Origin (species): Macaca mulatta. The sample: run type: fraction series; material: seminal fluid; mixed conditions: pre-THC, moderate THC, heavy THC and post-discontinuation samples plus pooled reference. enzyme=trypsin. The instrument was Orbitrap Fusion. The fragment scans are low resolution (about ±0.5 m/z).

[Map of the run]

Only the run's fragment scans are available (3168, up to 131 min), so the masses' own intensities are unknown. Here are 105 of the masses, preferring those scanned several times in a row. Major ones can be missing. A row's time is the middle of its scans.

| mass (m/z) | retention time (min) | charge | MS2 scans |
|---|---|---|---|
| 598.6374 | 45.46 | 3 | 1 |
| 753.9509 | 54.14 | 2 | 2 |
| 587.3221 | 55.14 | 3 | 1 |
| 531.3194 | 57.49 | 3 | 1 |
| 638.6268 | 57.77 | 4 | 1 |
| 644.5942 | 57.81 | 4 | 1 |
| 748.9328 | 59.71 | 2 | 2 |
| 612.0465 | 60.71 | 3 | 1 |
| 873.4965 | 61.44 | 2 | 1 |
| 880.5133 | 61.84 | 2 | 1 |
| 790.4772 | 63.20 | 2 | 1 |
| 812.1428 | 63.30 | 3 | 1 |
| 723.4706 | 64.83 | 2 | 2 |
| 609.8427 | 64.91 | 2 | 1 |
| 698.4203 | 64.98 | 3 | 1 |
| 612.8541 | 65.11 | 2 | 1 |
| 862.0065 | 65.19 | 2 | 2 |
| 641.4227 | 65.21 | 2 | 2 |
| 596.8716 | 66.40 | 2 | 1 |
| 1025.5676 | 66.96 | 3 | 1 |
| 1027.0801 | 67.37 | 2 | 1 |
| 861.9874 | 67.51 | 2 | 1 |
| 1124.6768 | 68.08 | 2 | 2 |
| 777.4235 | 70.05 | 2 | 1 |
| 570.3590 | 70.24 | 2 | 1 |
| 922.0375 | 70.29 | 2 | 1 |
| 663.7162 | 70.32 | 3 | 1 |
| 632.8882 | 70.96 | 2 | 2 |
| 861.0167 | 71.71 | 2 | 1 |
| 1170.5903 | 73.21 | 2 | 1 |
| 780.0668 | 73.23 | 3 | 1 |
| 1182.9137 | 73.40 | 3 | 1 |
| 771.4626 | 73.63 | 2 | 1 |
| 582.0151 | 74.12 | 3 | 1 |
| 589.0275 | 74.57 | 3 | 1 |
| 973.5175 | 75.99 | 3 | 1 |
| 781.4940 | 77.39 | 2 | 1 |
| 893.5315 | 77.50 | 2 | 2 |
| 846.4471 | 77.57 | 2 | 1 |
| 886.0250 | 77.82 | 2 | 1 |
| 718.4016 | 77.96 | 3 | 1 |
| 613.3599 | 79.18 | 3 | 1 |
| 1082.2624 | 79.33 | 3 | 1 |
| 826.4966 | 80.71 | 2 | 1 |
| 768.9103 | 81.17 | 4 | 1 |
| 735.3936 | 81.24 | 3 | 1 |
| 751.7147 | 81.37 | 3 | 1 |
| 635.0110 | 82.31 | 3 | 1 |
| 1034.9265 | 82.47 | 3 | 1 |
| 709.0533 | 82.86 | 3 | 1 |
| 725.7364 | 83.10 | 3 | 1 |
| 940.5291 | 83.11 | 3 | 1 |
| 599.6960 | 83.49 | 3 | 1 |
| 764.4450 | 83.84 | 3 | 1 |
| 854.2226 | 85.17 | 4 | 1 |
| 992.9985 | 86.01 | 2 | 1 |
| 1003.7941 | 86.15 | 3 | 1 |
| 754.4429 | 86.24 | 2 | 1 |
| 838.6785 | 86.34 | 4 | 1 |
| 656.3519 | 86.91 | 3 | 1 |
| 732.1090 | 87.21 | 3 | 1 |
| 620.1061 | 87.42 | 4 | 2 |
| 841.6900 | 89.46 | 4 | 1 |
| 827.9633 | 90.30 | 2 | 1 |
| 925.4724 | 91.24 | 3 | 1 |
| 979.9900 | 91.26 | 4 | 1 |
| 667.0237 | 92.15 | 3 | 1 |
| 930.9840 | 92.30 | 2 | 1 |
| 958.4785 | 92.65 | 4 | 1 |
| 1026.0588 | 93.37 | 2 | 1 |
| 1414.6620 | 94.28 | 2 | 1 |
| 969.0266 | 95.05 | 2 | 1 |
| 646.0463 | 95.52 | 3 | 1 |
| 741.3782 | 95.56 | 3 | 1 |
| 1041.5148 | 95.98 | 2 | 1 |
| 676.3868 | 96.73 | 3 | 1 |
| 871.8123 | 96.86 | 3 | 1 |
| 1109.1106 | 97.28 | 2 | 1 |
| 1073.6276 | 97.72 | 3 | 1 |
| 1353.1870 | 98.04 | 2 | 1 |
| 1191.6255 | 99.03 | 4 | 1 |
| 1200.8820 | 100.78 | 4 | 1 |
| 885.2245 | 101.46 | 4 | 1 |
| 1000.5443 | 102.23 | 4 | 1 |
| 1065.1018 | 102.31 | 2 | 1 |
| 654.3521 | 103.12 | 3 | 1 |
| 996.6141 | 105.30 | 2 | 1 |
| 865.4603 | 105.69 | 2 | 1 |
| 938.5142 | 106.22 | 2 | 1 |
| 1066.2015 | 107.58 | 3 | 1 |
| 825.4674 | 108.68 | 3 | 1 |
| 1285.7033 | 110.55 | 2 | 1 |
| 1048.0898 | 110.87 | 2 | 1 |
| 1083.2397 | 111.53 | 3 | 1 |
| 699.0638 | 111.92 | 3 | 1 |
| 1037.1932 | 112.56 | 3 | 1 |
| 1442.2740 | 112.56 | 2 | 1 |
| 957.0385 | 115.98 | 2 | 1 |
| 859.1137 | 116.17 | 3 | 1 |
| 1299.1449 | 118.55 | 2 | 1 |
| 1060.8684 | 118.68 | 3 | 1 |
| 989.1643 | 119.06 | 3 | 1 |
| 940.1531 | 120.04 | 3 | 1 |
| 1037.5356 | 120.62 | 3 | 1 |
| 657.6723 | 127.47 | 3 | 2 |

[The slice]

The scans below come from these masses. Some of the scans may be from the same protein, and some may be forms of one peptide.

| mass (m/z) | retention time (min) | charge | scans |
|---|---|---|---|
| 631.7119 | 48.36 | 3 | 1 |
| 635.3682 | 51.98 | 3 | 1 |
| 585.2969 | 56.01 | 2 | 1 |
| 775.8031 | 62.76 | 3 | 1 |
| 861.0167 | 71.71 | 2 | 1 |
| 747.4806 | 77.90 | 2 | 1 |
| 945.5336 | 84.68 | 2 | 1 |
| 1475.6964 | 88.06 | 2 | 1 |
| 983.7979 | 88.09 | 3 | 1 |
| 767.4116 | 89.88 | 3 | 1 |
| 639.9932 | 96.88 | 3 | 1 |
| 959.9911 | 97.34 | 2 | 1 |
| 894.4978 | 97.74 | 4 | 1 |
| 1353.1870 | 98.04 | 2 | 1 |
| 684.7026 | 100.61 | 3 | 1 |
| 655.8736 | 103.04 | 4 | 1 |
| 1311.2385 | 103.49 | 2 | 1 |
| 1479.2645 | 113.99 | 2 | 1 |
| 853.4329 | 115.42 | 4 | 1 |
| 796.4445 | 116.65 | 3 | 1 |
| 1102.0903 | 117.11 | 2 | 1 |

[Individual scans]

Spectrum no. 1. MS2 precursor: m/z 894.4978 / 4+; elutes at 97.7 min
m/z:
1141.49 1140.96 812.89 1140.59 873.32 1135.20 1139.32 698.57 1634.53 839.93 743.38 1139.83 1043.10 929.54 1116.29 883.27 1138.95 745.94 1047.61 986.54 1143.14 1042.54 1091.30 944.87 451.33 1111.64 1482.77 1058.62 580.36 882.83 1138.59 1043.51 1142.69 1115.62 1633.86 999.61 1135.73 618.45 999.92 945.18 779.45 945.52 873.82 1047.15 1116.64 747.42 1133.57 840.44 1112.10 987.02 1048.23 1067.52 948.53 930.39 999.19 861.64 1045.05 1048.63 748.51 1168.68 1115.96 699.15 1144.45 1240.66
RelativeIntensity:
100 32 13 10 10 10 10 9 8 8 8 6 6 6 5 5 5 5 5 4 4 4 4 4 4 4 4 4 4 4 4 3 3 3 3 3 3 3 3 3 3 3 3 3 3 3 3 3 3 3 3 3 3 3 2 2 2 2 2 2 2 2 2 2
What each peak is: 451.33 (y1) | 580.36 (y2) | 743.38 (y3) | 929.54 (y4) | 1058.62 (y5) | 1047.15 (y9++) | 698.57 (y9+++) | 618.45 (b3) | 747.42 (b4) | 948.53 (b6) | 1240.66 (b8) | 1482.77 (b10) | 1043.10 (b13++) | 930.39 (y4 iso1)
Best candidate: (tmtpro)-ALEESNYELEGK(tmtpro)IK(tmtpro)EWYEK(tmtpro), probability 99%
Source protein: Keratin, type I cytoskeletal 10 (KRT10, P13645, Homo sapiens) (or a close relative), a common contaminant

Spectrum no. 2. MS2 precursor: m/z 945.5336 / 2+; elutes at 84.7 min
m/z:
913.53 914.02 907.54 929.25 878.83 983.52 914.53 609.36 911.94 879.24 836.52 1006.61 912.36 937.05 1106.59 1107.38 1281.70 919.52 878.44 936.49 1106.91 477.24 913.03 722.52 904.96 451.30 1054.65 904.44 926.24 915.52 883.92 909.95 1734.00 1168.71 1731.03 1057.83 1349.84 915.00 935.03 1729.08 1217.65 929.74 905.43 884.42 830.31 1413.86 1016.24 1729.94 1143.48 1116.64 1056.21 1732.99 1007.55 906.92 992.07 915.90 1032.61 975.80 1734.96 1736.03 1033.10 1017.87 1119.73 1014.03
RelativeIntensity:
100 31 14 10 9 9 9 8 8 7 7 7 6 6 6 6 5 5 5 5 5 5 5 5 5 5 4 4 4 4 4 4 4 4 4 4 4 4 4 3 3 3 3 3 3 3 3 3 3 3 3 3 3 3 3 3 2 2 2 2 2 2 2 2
What each peak is: 451.30 (y1) | 609.36 (y3) | 722.52 (y4) | 836.52 (y5) | 907.54 (y6) | 1006.61 (y7) | 1119.73 (y8) | 1413.86 (y10) | 477.24 (b2) | 884.42 (b5) | 983.52 (b6) | 1054.65 (b7) | 1168.71 (b8) | 1281.70 (b9) | 936.49 (prec-H2O++) | 1007.55 (y7 iso1)
Best candidate: (tmtpro)-GDM(ox)FLVANLGTK(tmtpro), probability 99%
Source protein: Biotinidase (BTD, A0A1D5Q9Y5)

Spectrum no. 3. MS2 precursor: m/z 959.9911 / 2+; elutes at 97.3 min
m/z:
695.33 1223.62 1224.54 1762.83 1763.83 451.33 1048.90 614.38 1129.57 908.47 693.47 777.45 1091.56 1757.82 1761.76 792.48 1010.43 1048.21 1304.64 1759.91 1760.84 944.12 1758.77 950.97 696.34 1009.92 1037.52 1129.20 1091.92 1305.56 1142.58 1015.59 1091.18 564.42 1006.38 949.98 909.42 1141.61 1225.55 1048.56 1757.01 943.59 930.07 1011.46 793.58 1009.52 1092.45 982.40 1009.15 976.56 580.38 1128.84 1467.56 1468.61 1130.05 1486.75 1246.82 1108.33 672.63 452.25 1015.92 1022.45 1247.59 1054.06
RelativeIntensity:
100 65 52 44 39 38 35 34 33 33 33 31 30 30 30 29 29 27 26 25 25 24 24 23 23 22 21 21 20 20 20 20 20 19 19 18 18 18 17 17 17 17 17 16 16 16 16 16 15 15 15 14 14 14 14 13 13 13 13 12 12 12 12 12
What each peak is: 451.33 (y1) | 614.38 (y2) | 777.45 (y3) | 908.47 (y4) | 1037.52 (y5) | 1223.62 (y6) | 580.38 (b3) | 695.33 (b4) | 1010.43 (b6) | 1141.61 (b7) | 1304.64 (b8) | 1467.56 (b9) | 452.25 (y1 iso1) | 696.34 (b4 iso1) | 909.42 (y4 iso1) | 1011.46 (b6 iso1) | 1224.54 (y6 iso1) | 1305.56 (b8 iso1) | 1468.61 (b9 iso1)
Best candidate: (tmtpro)-GAFDWEMYYK(tmtpro) selected as M+1, probability 99%
Source protein: Polypeptide N-acetylgalactosaminyltransferase (GALNT10, F7BKN0)

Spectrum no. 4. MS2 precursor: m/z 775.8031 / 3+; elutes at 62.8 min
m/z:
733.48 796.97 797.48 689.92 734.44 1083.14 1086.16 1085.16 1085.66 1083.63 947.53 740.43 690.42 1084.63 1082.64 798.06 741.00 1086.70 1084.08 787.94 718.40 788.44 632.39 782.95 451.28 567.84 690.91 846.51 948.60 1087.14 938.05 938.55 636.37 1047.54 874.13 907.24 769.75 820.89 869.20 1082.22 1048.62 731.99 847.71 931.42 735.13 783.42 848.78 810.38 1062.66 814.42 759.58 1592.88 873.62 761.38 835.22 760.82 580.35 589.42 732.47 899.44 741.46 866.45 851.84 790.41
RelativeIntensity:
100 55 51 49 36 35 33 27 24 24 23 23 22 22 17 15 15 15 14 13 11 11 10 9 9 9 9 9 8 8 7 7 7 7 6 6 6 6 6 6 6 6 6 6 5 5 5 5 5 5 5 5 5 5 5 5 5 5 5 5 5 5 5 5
What each peak is: 451.28 (y1) | 636.37 (y3) | 733.48 (y4) | 846.51 (y5) | 947.53 (y6) | 1062.66 (y7) | 869.20 (y10++) | 589.42 (b4) | 567.84 (b6++) | 632.39 (b7++) | 689.92 (b8++) | 740.43 (b9++) | 1592.88 (b10) | 796.97 (b10++) | 874.13 (b12++) | 938.05 (b13++) | 787.94 (b10-H2O++) | 734.44 (y4 iso1) | 847.71 (y5 iso1) | 948.60 (y6 iso1)
Best candidate: (tmtpro)-GGAVLK(tmtpro)EDTLPGQK(tmtpro), probability 99%
Source protein: Basigin (BSG, A0A5F8AUS2)

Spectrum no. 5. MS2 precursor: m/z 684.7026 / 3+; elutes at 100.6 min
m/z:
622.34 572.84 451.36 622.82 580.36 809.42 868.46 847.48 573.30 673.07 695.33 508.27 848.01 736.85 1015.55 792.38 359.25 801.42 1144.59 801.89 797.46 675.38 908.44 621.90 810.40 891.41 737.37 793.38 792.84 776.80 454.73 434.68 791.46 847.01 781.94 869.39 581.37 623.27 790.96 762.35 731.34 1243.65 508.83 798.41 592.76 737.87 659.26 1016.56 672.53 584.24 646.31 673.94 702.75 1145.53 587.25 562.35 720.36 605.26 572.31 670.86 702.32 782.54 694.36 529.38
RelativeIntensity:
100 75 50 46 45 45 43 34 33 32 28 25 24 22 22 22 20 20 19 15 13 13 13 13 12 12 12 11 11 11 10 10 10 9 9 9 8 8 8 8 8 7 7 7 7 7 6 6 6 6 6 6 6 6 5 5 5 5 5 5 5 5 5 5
What each peak is: 451.36 (y1) | 580.36 (y2) | 695.33 (y3) | 809.42 (y4) | 908.44 (y5) | 454.73 (y5++) | 592.76 (y7++) | 797.46 (b4) | 868.46 (b5) | 1015.55 (b6) | 508.27 (b6++) | 1144.59 (b7) | 572.84 (b7++) | 1243.65 (b8) | 622.34 (b8++) | 736.85 (b10++) | 801.42 (b11++) | 562.35 (y2-H2O) | 791.46 (y4-H2O) | 891.41 (y5-NH3) | 792.38 (y4-NH3 or b11-H2O++) | 581.37 (y2 iso1) | 798.41 (b4 iso1) | 810.40 (y4 iso1) | 869.39 (b5 iso1) | 1016.56 (b6 iso1) | 1145.53 (b7 iso1)
Best candidate: (tmtpro)-TFMLAFEVNDEK(tmtpro), probability 99%
Source protein: Alpha-1-acid glycoprotein (ORM1, F7H7G9)

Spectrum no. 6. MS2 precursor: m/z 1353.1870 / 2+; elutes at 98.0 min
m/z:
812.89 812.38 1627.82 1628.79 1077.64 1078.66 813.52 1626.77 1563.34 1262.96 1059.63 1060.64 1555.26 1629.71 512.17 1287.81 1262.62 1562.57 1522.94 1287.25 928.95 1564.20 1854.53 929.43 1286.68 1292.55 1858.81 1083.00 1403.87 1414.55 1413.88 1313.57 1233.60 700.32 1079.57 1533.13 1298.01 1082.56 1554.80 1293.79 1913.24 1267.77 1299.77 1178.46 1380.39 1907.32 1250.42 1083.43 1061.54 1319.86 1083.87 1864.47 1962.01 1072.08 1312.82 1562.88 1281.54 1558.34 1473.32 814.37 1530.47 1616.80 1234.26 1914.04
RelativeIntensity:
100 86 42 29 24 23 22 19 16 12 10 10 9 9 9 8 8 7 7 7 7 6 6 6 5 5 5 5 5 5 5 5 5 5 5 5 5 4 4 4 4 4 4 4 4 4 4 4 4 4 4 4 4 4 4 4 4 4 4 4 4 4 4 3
What each peak is: nothing assigned
Best candidate: no reliable match

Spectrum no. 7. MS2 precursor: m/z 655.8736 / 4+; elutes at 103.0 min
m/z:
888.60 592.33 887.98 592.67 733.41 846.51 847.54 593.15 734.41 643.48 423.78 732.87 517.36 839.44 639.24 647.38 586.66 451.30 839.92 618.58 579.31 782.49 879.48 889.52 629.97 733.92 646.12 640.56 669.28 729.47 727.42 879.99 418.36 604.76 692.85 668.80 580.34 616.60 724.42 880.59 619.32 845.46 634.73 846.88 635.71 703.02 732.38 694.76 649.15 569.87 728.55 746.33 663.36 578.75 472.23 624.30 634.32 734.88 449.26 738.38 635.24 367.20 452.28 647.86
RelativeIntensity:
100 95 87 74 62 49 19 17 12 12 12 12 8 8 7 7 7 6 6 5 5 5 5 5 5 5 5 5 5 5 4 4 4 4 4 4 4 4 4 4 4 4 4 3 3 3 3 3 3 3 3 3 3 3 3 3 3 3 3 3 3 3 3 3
What each peak is: 732.87 (y12++) | 839.44 (y14++) | 887.98 (y15++) | 592.33 (y15+++) | 418.36 (b1) | 517.36 (b2) | 733.41 (b4) | 846.51 (b5) | 423.78 (b5++)
Best candidate: (tmtpro)-LVTDLPNVQQEIVNIHNTLR, probability 99%
Source protein: Cysteine-rich secretory protein 1 (CRISP1, Q9XSD3)

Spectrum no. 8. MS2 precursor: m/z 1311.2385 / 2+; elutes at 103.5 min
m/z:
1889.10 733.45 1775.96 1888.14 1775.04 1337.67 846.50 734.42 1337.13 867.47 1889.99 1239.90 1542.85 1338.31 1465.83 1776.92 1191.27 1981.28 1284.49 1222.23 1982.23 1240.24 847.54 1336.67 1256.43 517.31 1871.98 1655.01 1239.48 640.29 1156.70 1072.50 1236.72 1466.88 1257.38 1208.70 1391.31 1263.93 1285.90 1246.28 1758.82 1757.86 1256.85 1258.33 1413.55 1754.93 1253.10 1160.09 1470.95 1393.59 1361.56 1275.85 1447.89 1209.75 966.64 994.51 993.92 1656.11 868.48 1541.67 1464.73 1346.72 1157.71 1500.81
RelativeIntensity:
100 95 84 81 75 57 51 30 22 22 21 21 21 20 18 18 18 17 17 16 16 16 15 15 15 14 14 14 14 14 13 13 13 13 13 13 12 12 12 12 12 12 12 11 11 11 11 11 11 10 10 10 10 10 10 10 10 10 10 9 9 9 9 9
What each peak is: 640.29 (y5) | 867.47 (y7) | 966.64 (y8) | 1208.70 (y10) | 1336.67 (y11) | 1465.83 (y12) | 1775.96 (y15) | 517.31 (b2) | 733.45 (b4) | 846.50 (b5) | 1156.70 (b8) | 1542.85 (b11) | 1754.93 (b13) | 1871.98 (y16-NH3) | 734.42 (b4 iso1) | 847.54 (b5 iso1) | 868.48 (y7 iso1) | 1157.71 (b8 iso1) | 1209.75 (y10 iso1) | 1466.88 (y12 iso1) | 1776.92 (y15 iso1)
Best candidate: (tmtpro)-LVTDLPNVQ(deam)QEIVNIHNTLR, probability 40% / (tmtpro)-LVTDLPNVQQEIVNIHNTLR selected as M+1, probability 25% / (tmtpro)-LVTDLPNVQQ(deam)EIVNIHNTLR, probability 15% / (tmtpro)-LVTDLPN(deam)VQQEIVNIHNTLR, probability 10%
Either deamidation, or the instrument picked a heavier isotope.
Source protein: Cysteine-rich secretory protein 1 (CRISP1, Q9XSD3)

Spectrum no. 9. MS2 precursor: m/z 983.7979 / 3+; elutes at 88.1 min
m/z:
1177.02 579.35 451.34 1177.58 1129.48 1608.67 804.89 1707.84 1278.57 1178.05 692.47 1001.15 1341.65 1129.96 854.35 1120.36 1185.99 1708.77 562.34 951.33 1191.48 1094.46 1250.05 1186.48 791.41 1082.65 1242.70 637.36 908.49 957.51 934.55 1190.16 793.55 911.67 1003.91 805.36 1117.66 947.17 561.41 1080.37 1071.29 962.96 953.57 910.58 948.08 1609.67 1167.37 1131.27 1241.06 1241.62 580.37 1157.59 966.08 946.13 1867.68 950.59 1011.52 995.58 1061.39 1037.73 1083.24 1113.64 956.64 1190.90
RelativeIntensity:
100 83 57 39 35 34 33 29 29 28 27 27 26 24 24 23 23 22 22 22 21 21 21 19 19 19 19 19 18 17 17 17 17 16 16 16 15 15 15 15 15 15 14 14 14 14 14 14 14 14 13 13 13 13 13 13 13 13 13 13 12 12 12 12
What each peak is: 451.34 (y1) | 579.35 (y2) | 692.47 (y3) | 793.55 (y4) | 908.49 (y5) | 995.58 (y6) | 1082.65 (y7) | 1242.70 (y8) | 1341.65 (y9) | 953.57 (y14++) | 637.36 (b3) | 957.51 (b5) | 1278.57 (b8) | 1608.67 (b11) | 804.89 (b11++) | 1707.84 (b12) | 854.35 (b12++) | 1867.68 (b13) | 934.55 (b13++) | 1129.48 (b17++) | 1185.99 (b18++) | 1250.05 (b19++) | 561.41 (y2-H2O) | 562.34 (y2-NH3) | 1177.02 (b18-H2O++) | 1241.06 (b19-H2O++) | 580.37 (y2 iso1) | 1609.67 (b11 iso1) | 1708.77 (b12 iso1)
Best candidate: (tmtpro)-GFQC(cam)C(cam)SSFC(cam)GIVC(cam)SSDTLQK(tmtpro), probability 99%
Source protein: Protein WFDC13 (EGK_02354, A0A8J8YPN9)

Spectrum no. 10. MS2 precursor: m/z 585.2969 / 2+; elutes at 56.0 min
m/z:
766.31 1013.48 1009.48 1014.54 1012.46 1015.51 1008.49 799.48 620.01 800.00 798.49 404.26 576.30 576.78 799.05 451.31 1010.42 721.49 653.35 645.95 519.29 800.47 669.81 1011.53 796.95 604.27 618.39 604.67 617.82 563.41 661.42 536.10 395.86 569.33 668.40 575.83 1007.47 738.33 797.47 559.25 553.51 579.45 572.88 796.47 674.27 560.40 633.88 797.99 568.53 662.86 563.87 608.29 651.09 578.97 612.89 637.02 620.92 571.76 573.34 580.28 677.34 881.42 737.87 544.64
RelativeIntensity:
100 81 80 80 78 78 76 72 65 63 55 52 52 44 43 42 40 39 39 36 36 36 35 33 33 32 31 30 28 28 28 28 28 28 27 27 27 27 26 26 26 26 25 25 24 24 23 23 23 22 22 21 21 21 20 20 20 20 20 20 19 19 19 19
What each peak is: 766.31 (y6) | 404.26 (b1) | 721.49 (b3) | 881.42 (b4) | 576.30 (prec-H2O++)
Best candidate: (tmtpro)-VWMC(cam)GGR, probability 90%
Source protein: Polypeptide N-acetylgalactosaminyltransferase (GALNT10, F7BKN0)

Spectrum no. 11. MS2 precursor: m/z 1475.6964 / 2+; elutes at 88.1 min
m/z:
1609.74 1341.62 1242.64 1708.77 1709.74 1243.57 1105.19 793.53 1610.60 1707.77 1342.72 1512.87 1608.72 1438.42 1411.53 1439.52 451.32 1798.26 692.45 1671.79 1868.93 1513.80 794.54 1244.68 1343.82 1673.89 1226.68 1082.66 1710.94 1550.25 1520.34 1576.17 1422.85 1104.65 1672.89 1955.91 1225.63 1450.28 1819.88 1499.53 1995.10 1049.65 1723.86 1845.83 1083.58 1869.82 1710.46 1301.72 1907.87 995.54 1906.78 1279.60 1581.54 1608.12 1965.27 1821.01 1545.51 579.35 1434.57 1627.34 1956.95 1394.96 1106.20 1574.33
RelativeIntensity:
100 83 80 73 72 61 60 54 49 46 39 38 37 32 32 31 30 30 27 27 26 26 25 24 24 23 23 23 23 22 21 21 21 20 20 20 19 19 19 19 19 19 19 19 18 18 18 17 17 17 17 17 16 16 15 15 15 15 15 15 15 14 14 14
What each peak is: 451.32 (y1) | 579.35 (y2) | 692.45 (y3) | 793.53 (y4) | 995.54 (y6) | 1082.66 (y7) | 1242.64 (y8) | 1341.62 (y9) | 1671.79 (y12) | 1438.42 (b9) | 1608.72 (b11) | 1707.77 (b12) | 1225.63 (y8-NH3) | 794.54 (y4 iso1) | 1083.58 (y7 iso1) | 1243.57 (y8 iso1) | 1342.72 (y9 iso1) | 1439.52 (b9 iso1) | 1672.89 (y12 iso1)
Best candidate: (tmtpro)-GFQC(cam)C(cam)SSFC(cam)GIVC(cam)SSDTLQK(tmtpro) selected as M+1, probability 90% / (tmtpro)-GFQ(deam)C(cam)C(cam)SSFC(cam)GIVC(cam)SSDTLQK(tmtpro), probability 5%
Either deamidation, or the instrument picked a heavier isotope.
Source protein: Protein WFDC13 (EGK_02354, A0A8J8YPN9)

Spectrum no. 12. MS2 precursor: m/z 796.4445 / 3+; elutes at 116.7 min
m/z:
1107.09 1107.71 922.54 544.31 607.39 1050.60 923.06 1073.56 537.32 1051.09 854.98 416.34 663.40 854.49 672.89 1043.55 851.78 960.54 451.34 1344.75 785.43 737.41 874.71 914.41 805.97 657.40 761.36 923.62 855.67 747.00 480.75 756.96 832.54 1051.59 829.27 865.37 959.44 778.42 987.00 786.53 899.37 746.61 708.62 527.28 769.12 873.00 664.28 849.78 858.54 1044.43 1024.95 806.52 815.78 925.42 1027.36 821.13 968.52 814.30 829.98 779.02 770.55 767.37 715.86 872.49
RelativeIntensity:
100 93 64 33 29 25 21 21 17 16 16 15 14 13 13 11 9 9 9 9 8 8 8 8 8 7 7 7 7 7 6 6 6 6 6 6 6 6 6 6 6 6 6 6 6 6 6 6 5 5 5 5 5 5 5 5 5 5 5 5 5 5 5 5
What each peak is: 416.34 (y3) | 544.31 (y4) | 657.40 (y5) | 785.43 (y6) | 914.41 (y7) | 1043.55 (y8) | 778.42 (y13++) | 761.36 (b4) | 832.54 (b5) | 960.54 (b6) | 1073.56 (b7) | 537.32 (b7++) | 1344.75 (b10) | 672.89 (b10++) | 737.41 (b11++) | 922.54 (b14++) | 1050.60 (b16++) | 1107.09 (b17++) | 527.28 (y4-NH3) | 607.39 (b9-H2O++) | 1044.43 (y8 iso1)
Best candidate: (tmtpro)-SQIQAQISALEEQLQQIR, probability 99%
Source protein: Keratin, type I cytoskeletal 10 (KRT10, P13645, Homo sapiens) (or a close relative), a common contaminant

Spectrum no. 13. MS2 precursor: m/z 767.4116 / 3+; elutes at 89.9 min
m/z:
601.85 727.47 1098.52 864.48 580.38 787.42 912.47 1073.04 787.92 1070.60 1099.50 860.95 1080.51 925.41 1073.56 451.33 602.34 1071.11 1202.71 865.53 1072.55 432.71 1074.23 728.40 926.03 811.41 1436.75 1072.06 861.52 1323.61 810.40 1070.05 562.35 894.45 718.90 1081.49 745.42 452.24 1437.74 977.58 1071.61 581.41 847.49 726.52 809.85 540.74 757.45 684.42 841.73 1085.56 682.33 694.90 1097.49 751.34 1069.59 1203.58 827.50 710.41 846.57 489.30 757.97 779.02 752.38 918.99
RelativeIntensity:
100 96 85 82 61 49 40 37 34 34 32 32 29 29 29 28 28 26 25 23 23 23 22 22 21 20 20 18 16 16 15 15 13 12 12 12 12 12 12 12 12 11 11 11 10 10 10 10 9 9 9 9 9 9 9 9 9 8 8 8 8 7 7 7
What each peak is: 451.33 (y1) | 580.38 (y2) | 727.47 (y3) | 864.48 (y4) | 977.58 (y5) | 489.30 (y5++) | 1202.71 (y7) | 601.85 (y7++) | 694.90 (y8++) | 745.42 (y9++) | 810.40 (y10++) | 682.33 (b3) | 811.41 (b4) | 912.47 (b5) | 1098.52 (b6) | 1323.61 (b8) | 1436.75 (b9) | 718.90 (b9++) | 787.42 (b10++) | 860.95 (b11++) | 562.35 (y2-H2O) | 847.49 (y4-NH3) | 894.45 (b5-H2O) | 1080.51 (b6-H2O) | 540.74 (b6-H2O++ or y10+++) | 925.41 (b12++ or y12++) | 581.41 (y2 iso1) | 728.40 (y3 iso1) | 865.53 (y4 iso1) | 1081.49 (b6-H2O iso1) | 1099.50 (b6 iso1) | 1203.58 (y7 iso1) | 1437.74 (b9 iso1)
Best candidate: (tmtpro)-FTEETWPQIHFEK(tmtpro), probability 99%
Source protein: Ectonucleoside triphosphate diphosphohydrolase 3 (ENTPD3, A0A5F7ZPG7)

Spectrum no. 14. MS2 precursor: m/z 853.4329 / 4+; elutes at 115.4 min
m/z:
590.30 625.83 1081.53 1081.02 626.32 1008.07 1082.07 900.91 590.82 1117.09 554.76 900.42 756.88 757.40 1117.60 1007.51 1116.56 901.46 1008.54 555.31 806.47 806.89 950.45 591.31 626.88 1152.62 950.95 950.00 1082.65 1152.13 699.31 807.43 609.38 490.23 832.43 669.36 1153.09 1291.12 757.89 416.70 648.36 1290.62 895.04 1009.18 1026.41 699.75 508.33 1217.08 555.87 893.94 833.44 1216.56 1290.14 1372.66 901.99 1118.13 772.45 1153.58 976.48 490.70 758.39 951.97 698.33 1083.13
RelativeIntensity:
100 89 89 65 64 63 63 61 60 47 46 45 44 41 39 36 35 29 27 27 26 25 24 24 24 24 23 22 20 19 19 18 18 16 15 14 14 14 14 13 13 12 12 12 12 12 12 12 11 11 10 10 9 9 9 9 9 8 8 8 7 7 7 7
What each peak is: 648.36 (y6) | 900.91 (y16++) | 950.45 (y17++) | 1007.51 (y18++) | 1081.53 (y19++) | 1116.56 (y20++) | 1152.13 (y21++) | 1217.08 (y22++) | 1290.62 (y23++) | 669.36 (b3) | 832.43 (b4) | 416.70 (b4++) | 490.23 (b5++) | 554.76 (b6++) | 590.30 (b7++) | 625.83 (b8++) | 699.31 (b9++) | 756.88 (b10++) | 806.47 (b11++) | 833.44 (b4 iso1)
Best candidate: (tmtpro)-HNLYFEAAFDVPLNVDHITFDTPFAGR, probability 90%
Source protein: Biotinidase (BTD, A0A1D5Q9Y5)

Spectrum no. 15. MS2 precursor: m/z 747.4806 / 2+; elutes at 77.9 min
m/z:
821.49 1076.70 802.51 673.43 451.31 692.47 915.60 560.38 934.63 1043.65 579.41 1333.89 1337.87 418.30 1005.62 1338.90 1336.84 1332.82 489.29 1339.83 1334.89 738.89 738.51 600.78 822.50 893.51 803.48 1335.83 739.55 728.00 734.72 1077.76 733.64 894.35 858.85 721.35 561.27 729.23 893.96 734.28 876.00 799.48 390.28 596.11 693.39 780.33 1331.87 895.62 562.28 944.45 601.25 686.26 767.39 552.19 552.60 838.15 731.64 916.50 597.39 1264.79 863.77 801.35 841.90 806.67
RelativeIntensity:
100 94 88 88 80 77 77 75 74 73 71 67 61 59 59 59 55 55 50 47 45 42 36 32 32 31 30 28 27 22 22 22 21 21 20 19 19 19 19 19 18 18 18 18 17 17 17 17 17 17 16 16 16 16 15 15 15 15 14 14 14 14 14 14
What each peak is: 451.31 (y1) | 579.41 (y2) | 692.47 (y3) | 821.49 (y4) | 934.63 (y5) | 1005.62 (y6) | 1076.70 (y7) | 418.30 (b1) | 489.29 (b2) | 560.38 (b3) | 673.43 (b4) | 802.51 (b5) | 915.60 (b6) | 1043.65 (b7) | 390.28 (a1) | 738.51 (prec-H2O++) | 561.27 (b3 iso1) | 693.39 (y3 iso1) | 803.48 (b5 iso1) | 822.50 (y4 iso1) | 916.50 (b6 iso1) | 1077.76 (y7 iso1)
Best candidate: (tmtpro)-LAAIEIQK(tmtpro), probability 99%
Source protein: Biotinidase (BTD, A0A1D5Q9Y5)

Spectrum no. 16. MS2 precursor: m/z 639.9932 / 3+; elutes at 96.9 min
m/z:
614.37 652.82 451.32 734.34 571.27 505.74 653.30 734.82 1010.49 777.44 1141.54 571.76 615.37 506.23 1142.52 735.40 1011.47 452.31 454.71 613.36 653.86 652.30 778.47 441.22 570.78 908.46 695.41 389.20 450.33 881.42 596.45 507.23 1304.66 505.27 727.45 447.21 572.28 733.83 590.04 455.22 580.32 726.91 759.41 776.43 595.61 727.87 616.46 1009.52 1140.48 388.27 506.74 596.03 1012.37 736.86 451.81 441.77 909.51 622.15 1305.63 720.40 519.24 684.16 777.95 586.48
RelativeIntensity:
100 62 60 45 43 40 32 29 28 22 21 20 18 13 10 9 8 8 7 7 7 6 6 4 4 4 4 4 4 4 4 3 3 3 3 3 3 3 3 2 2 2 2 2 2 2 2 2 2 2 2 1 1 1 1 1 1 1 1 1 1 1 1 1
What each peak is: 451.32 (y1) | 614.37 (y2) | 777.44 (y3) | 389.20 (y3++) | 908.46 (y4) | 454.71 (y4++) | 580.32 (b3) | 695.41 (b4) | 881.42 (b5) | 441.22 (b5++) | 1010.49 (b6) | 505.74 (b6++) | 1141.54 (b7) | 571.27 (b7++) | 1304.66 (b8) | 652.82 (b8++) | 734.34 (b9++) | 596.45 (y2-H2O) | 615.37 (y2 iso1) | 909.51 (y4 iso1) | 1011.47 (b6 iso1) | 1142.52 (b7 iso1) | 1305.63 (b8 iso1)
Best candidate: (tmtpro)-GAFDWEMYYK(tmtpro), probability 99%
Source protein: Polypeptide N-acetylgalactosaminyltransferase (GALNT10, F7BKN0)

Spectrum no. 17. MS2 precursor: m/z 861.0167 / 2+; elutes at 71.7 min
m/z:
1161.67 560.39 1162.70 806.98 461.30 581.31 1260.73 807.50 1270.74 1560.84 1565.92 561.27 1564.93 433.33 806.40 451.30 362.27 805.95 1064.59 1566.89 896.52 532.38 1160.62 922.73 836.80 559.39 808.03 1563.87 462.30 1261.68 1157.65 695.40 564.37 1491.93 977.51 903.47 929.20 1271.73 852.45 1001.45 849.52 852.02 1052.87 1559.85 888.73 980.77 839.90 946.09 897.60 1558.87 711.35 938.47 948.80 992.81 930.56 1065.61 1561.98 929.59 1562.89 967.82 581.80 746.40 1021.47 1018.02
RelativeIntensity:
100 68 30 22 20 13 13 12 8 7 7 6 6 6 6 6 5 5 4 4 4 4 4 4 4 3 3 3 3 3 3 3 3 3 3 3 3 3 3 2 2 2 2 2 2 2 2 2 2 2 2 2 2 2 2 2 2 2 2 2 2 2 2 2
What each peak is: 451.30 (y1) | 564.37 (y2) | 695.40 (y3) | 896.52 (y5) | 1064.59 (y7) | 1161.67 (y8) | 581.31 (y8++) | 1260.73 (y9) | 362.27 (b1) | 461.30 (b2) | 560.39 (b3) | 1157.65 (b9) | 1270.74 (b10) | 807.50 (b6-H2O) | 532.38 (a3) | 852.02 (prec-H2O++) | 462.30 (b2 iso1) | 561.27 (b3 iso1) | 897.60 (y5 iso1) | 1065.61 (y7 iso1) | 1162.70 (y8 iso1) | 1261.68 (y9 iso1) | 1271.73 (b10 iso1)
Best candidate: (tmtpro)-GVVPPASNMLK(tmtpro), probability 99%
Source protein: Cysteine-rich secretory protein 1 (CRISP1, Q9XSD3)

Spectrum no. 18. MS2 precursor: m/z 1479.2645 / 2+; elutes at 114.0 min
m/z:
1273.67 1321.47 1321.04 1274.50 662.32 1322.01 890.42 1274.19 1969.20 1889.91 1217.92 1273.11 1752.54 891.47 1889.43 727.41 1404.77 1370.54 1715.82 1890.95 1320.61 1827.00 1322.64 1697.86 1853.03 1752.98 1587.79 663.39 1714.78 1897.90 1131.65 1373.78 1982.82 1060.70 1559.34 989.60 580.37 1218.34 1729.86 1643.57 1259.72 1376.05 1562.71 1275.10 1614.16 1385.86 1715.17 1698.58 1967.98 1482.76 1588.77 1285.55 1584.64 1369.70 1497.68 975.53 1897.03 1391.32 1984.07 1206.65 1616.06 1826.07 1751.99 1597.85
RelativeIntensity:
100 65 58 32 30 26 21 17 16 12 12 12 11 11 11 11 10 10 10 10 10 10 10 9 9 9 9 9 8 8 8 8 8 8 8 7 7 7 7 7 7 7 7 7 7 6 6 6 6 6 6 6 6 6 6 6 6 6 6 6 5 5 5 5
What each peak is: 580.37 (y2) | 727.41 (y3) | 890.42 (y4) | 989.60 (y5) | 1060.70 (y6) | 1131.65 (y7) | 1259.72 (y8) | 1373.78 (y9) | 1587.79 (y11) | 1982.82 (y14) | 662.32 (b3) | 1206.65 (b8) | 1369.70 (b9) | 1482.76 (b10) | 1697.86 (b12) | 1826.07 (b13) | 1897.03 (b14) | 1967.98 (b15) | 663.39 (b3 iso1) | 891.47 (y4 iso1) | 1588.77 (y11 iso1) | 1897.90 (b14 iso1)
Best candidate: (tmtpro)-ELDPTNMTYITNQAAVYFEK(tmtpro) selected as M+1, probability 95%
Source protein: Stress-induced-phosphoprotein 1 (EGK_06072, A0A8J8XQF6)

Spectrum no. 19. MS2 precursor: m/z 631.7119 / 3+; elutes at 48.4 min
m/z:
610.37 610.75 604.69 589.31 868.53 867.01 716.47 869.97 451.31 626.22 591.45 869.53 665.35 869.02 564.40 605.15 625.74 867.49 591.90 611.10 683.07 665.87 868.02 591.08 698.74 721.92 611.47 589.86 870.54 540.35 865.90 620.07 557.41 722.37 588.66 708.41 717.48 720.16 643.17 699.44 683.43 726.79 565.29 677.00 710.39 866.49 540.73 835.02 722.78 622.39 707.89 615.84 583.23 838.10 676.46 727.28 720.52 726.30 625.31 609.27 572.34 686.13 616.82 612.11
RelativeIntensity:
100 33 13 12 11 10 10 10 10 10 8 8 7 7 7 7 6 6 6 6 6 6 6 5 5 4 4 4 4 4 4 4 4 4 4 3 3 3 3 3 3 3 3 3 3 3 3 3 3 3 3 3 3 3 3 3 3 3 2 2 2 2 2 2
What each peak is: 451.31 (y1) | 564.40 (y2) | 716.47 (b4) | 589.31 (y8++ or a3) | 565.29 (y2 iso1) | 717.48 (b4 iso1)
Best candidate: (tmtpro)-RGVVPPASNM(ox)LK(tmtpro), probability 90%
Source protein: Cysteine-rich secretory protein 1 (CRISP1, Q9XSD3)

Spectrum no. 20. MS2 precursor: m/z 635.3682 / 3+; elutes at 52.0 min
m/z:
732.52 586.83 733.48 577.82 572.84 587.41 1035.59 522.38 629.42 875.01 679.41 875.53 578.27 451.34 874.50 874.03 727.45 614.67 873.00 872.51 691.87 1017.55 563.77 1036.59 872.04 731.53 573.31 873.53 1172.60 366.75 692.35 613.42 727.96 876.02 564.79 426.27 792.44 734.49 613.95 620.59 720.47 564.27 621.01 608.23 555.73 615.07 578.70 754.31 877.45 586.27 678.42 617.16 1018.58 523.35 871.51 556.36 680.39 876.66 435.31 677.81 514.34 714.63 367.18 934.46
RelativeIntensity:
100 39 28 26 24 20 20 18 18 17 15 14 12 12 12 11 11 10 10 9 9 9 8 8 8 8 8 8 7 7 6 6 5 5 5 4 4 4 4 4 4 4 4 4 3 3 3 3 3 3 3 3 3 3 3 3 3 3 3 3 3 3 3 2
What each peak is: 451.34 (y1) | 522.38 (y2) | 732.52 (y4) | 366.75 (y4++) | 435.31 (y5++) | 514.34 (y7++) | 613.42 (y9++) | 720.47 (y11++) | 578.27 (b2) | 679.41 (b3) | 877.45 (b5) | 934.46 (b6) | 1035.59 (b7) | 1172.60 (b8) | 586.83 (b8++) | 691.87 (b10++) | 727.45 (b11++) | 1017.55 (b7-H2O) | 577.82 (b8-H2O++) | 629.42 (prec-H2O+++) | 523.35 (y2 iso1) | 680.39 (b3 iso1) | 733.48 (y4 iso1) | 1018.58 (b7-H2O iso1) | 1036.59 (b7 iso1)
Best candidate: (tmtpro)-C(cam)ITPTGTHPLAK(tmtpro), probability 99%
Source protein: Progranulin (GRN, F7HAN1)

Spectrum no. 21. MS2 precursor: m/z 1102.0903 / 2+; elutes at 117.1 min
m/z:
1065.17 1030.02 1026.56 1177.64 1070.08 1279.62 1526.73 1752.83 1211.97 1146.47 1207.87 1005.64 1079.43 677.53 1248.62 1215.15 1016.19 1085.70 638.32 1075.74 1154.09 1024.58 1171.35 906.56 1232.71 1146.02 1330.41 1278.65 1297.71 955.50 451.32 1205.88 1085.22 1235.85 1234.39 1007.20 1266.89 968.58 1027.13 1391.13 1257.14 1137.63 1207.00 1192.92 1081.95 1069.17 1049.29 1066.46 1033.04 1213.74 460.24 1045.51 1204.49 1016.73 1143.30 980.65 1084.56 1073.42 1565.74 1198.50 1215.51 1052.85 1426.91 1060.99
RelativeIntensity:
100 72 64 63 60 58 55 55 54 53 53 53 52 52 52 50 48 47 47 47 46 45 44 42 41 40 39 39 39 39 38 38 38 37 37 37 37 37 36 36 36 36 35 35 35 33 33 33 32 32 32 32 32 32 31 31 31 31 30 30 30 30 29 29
What each peak is: 451.32 (y1) | 677.53 (y3) | 906.56 (y5) | 1005.64 (y6) | 1177.64 (y8) | 1248.62 (y9) | 1565.74 (y11) | 638.32 (b3) | 955.50 (b5) | 1026.56 (b6) | 1198.50 (b8) | 1297.71 (b9) | 1526.73 (b11) | 1752.83 (b13) | 1279.62 (b9-H2O)
Best candidate: (tmtpro)-AFDMWAGDVNDLLK(tmtpro), probability 99%
Source protein: FAM3 metabolism regulating signaling molecule A (FAM3A, F7GMH0)

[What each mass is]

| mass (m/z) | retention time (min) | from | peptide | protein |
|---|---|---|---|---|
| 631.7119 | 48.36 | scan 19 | (tmtpro)-RGVVPPASNM(ox)LK(tmtpro) | CRISP1 |
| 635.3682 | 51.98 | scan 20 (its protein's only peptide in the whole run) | (tmtpro)-C(cam)ITPTGTHPLAK(tmtpro) | GRN (rests on one peptide) |
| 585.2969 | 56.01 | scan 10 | (tmtpro)-VWMC(cam)GGR | GALNT10 |
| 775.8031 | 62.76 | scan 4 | (tmtpro)-GGAVLK(tmtpro)EDTLPGQK(tmtpro) | BSG |
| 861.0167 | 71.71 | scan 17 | (tmtpro)-GVVPPASNMLK(tmtpro) | CRISP1 |
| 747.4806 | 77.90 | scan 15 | (tmtpro)-LAAIEIQK(tmtpro) | BTD |
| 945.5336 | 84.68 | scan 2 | (tmtpro)-GDM(ox)FLVANLGTK(tmtpro) | BTD |
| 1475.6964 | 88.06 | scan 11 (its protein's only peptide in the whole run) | (tmtpro)-GFQC(cam)C(cam)SSFC(cam)GIVC(cam)SSDTLQK(tmtpro) selected as M+1 | Protein WFDC13 (A0A8J8YPN9) (rests on one peptide) |
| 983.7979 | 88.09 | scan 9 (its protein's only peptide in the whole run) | (tmtpro)-GFQC(cam)C(cam)SSFC(cam)GIVC(cam)SSDTLQK(tmtpro) | Protein WFDC13 (A0A8J8YPN9) (rests on one peptide) |
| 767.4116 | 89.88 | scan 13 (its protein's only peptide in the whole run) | (tmtpro)-FTEETWPQIHFEK(tmtpro) | ENTPD3 (rests on one peptide) |
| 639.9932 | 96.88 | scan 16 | (tmtpro)-GAFDWEMYYK(tmtpro) | GALNT10 |
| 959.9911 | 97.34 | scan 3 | (tmtpro)-GAFDWEMYYK(tmtpro) selected as M+1 | GALNT10 |
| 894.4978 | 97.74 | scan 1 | (tmtpro)-ALEESNYELEGK(tmtpro)IK(tmtpro)EWYEK(tmtpro) | KRT10 of Homo sapiens (or a close relative), a contaminant |
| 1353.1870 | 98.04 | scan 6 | unlabelled | - |
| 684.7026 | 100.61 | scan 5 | (tmtpro)-TFMLAFEVNDEK(tmtpro) | ORM1 |
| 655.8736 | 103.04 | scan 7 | (tmtpro)-LVTDLPNVQQEIVNIHNTLR | CRISP1 |
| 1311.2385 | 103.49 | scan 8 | (tmtpro)-LVTDLPNVQ(deam)QEIVNIHNTLR (uncertain) | CRISP1 |
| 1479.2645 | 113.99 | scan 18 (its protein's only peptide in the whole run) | (tmtpro)-ELDPTNMTYITNQAAVYFEK(tmtpro) selected as M+1 | Stress-induced-phosphoprotein 1 (A0A8J8XQF6) (rests on one peptide) |
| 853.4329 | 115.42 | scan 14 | (tmtpro)-HNLYFEAAFDVPLNVDHITFDTPFAGR | BTD |
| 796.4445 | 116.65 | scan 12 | (tmtpro)-SQIQAQISALEEQLQQIR | KRT10 of Homo sapiens (or a close relative), a contaminant |
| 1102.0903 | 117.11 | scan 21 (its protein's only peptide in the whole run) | (tmtpro)-AFDMWAGDVNDLLK(tmtpro) | FAM3A (rests on one peptide) |

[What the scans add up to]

- Scans 1 and 12: 2 peptides of Keratin, type I cytoskeletal 10 (KRT10, P13645, Homo sapiens), a common contaminant. These scans cover residues 166-184 and 405-422 of its 584 residues.
- Scans 2, 14 and 15: 3 peptides of Biotinidase (BTD, A0A1D5Q9Y5). These scans cover residues 195-206, 243-269 and 309-316 of its 573 residues.
- Scans 3, 10 and 16: 2 peptides of Polypeptide N-acetylgalactosaminyltransferase (GALNT10, F7BKN0). These scans cover residues 286-295 and 353-359 of its 603 residues.
- Scans 7, 8, 17 and 19: 3 peptides of Cysteine-rich secretory protein 1 (CRISP1, Q9XSD3). These scans cover residues 33-64 of its 249 residues.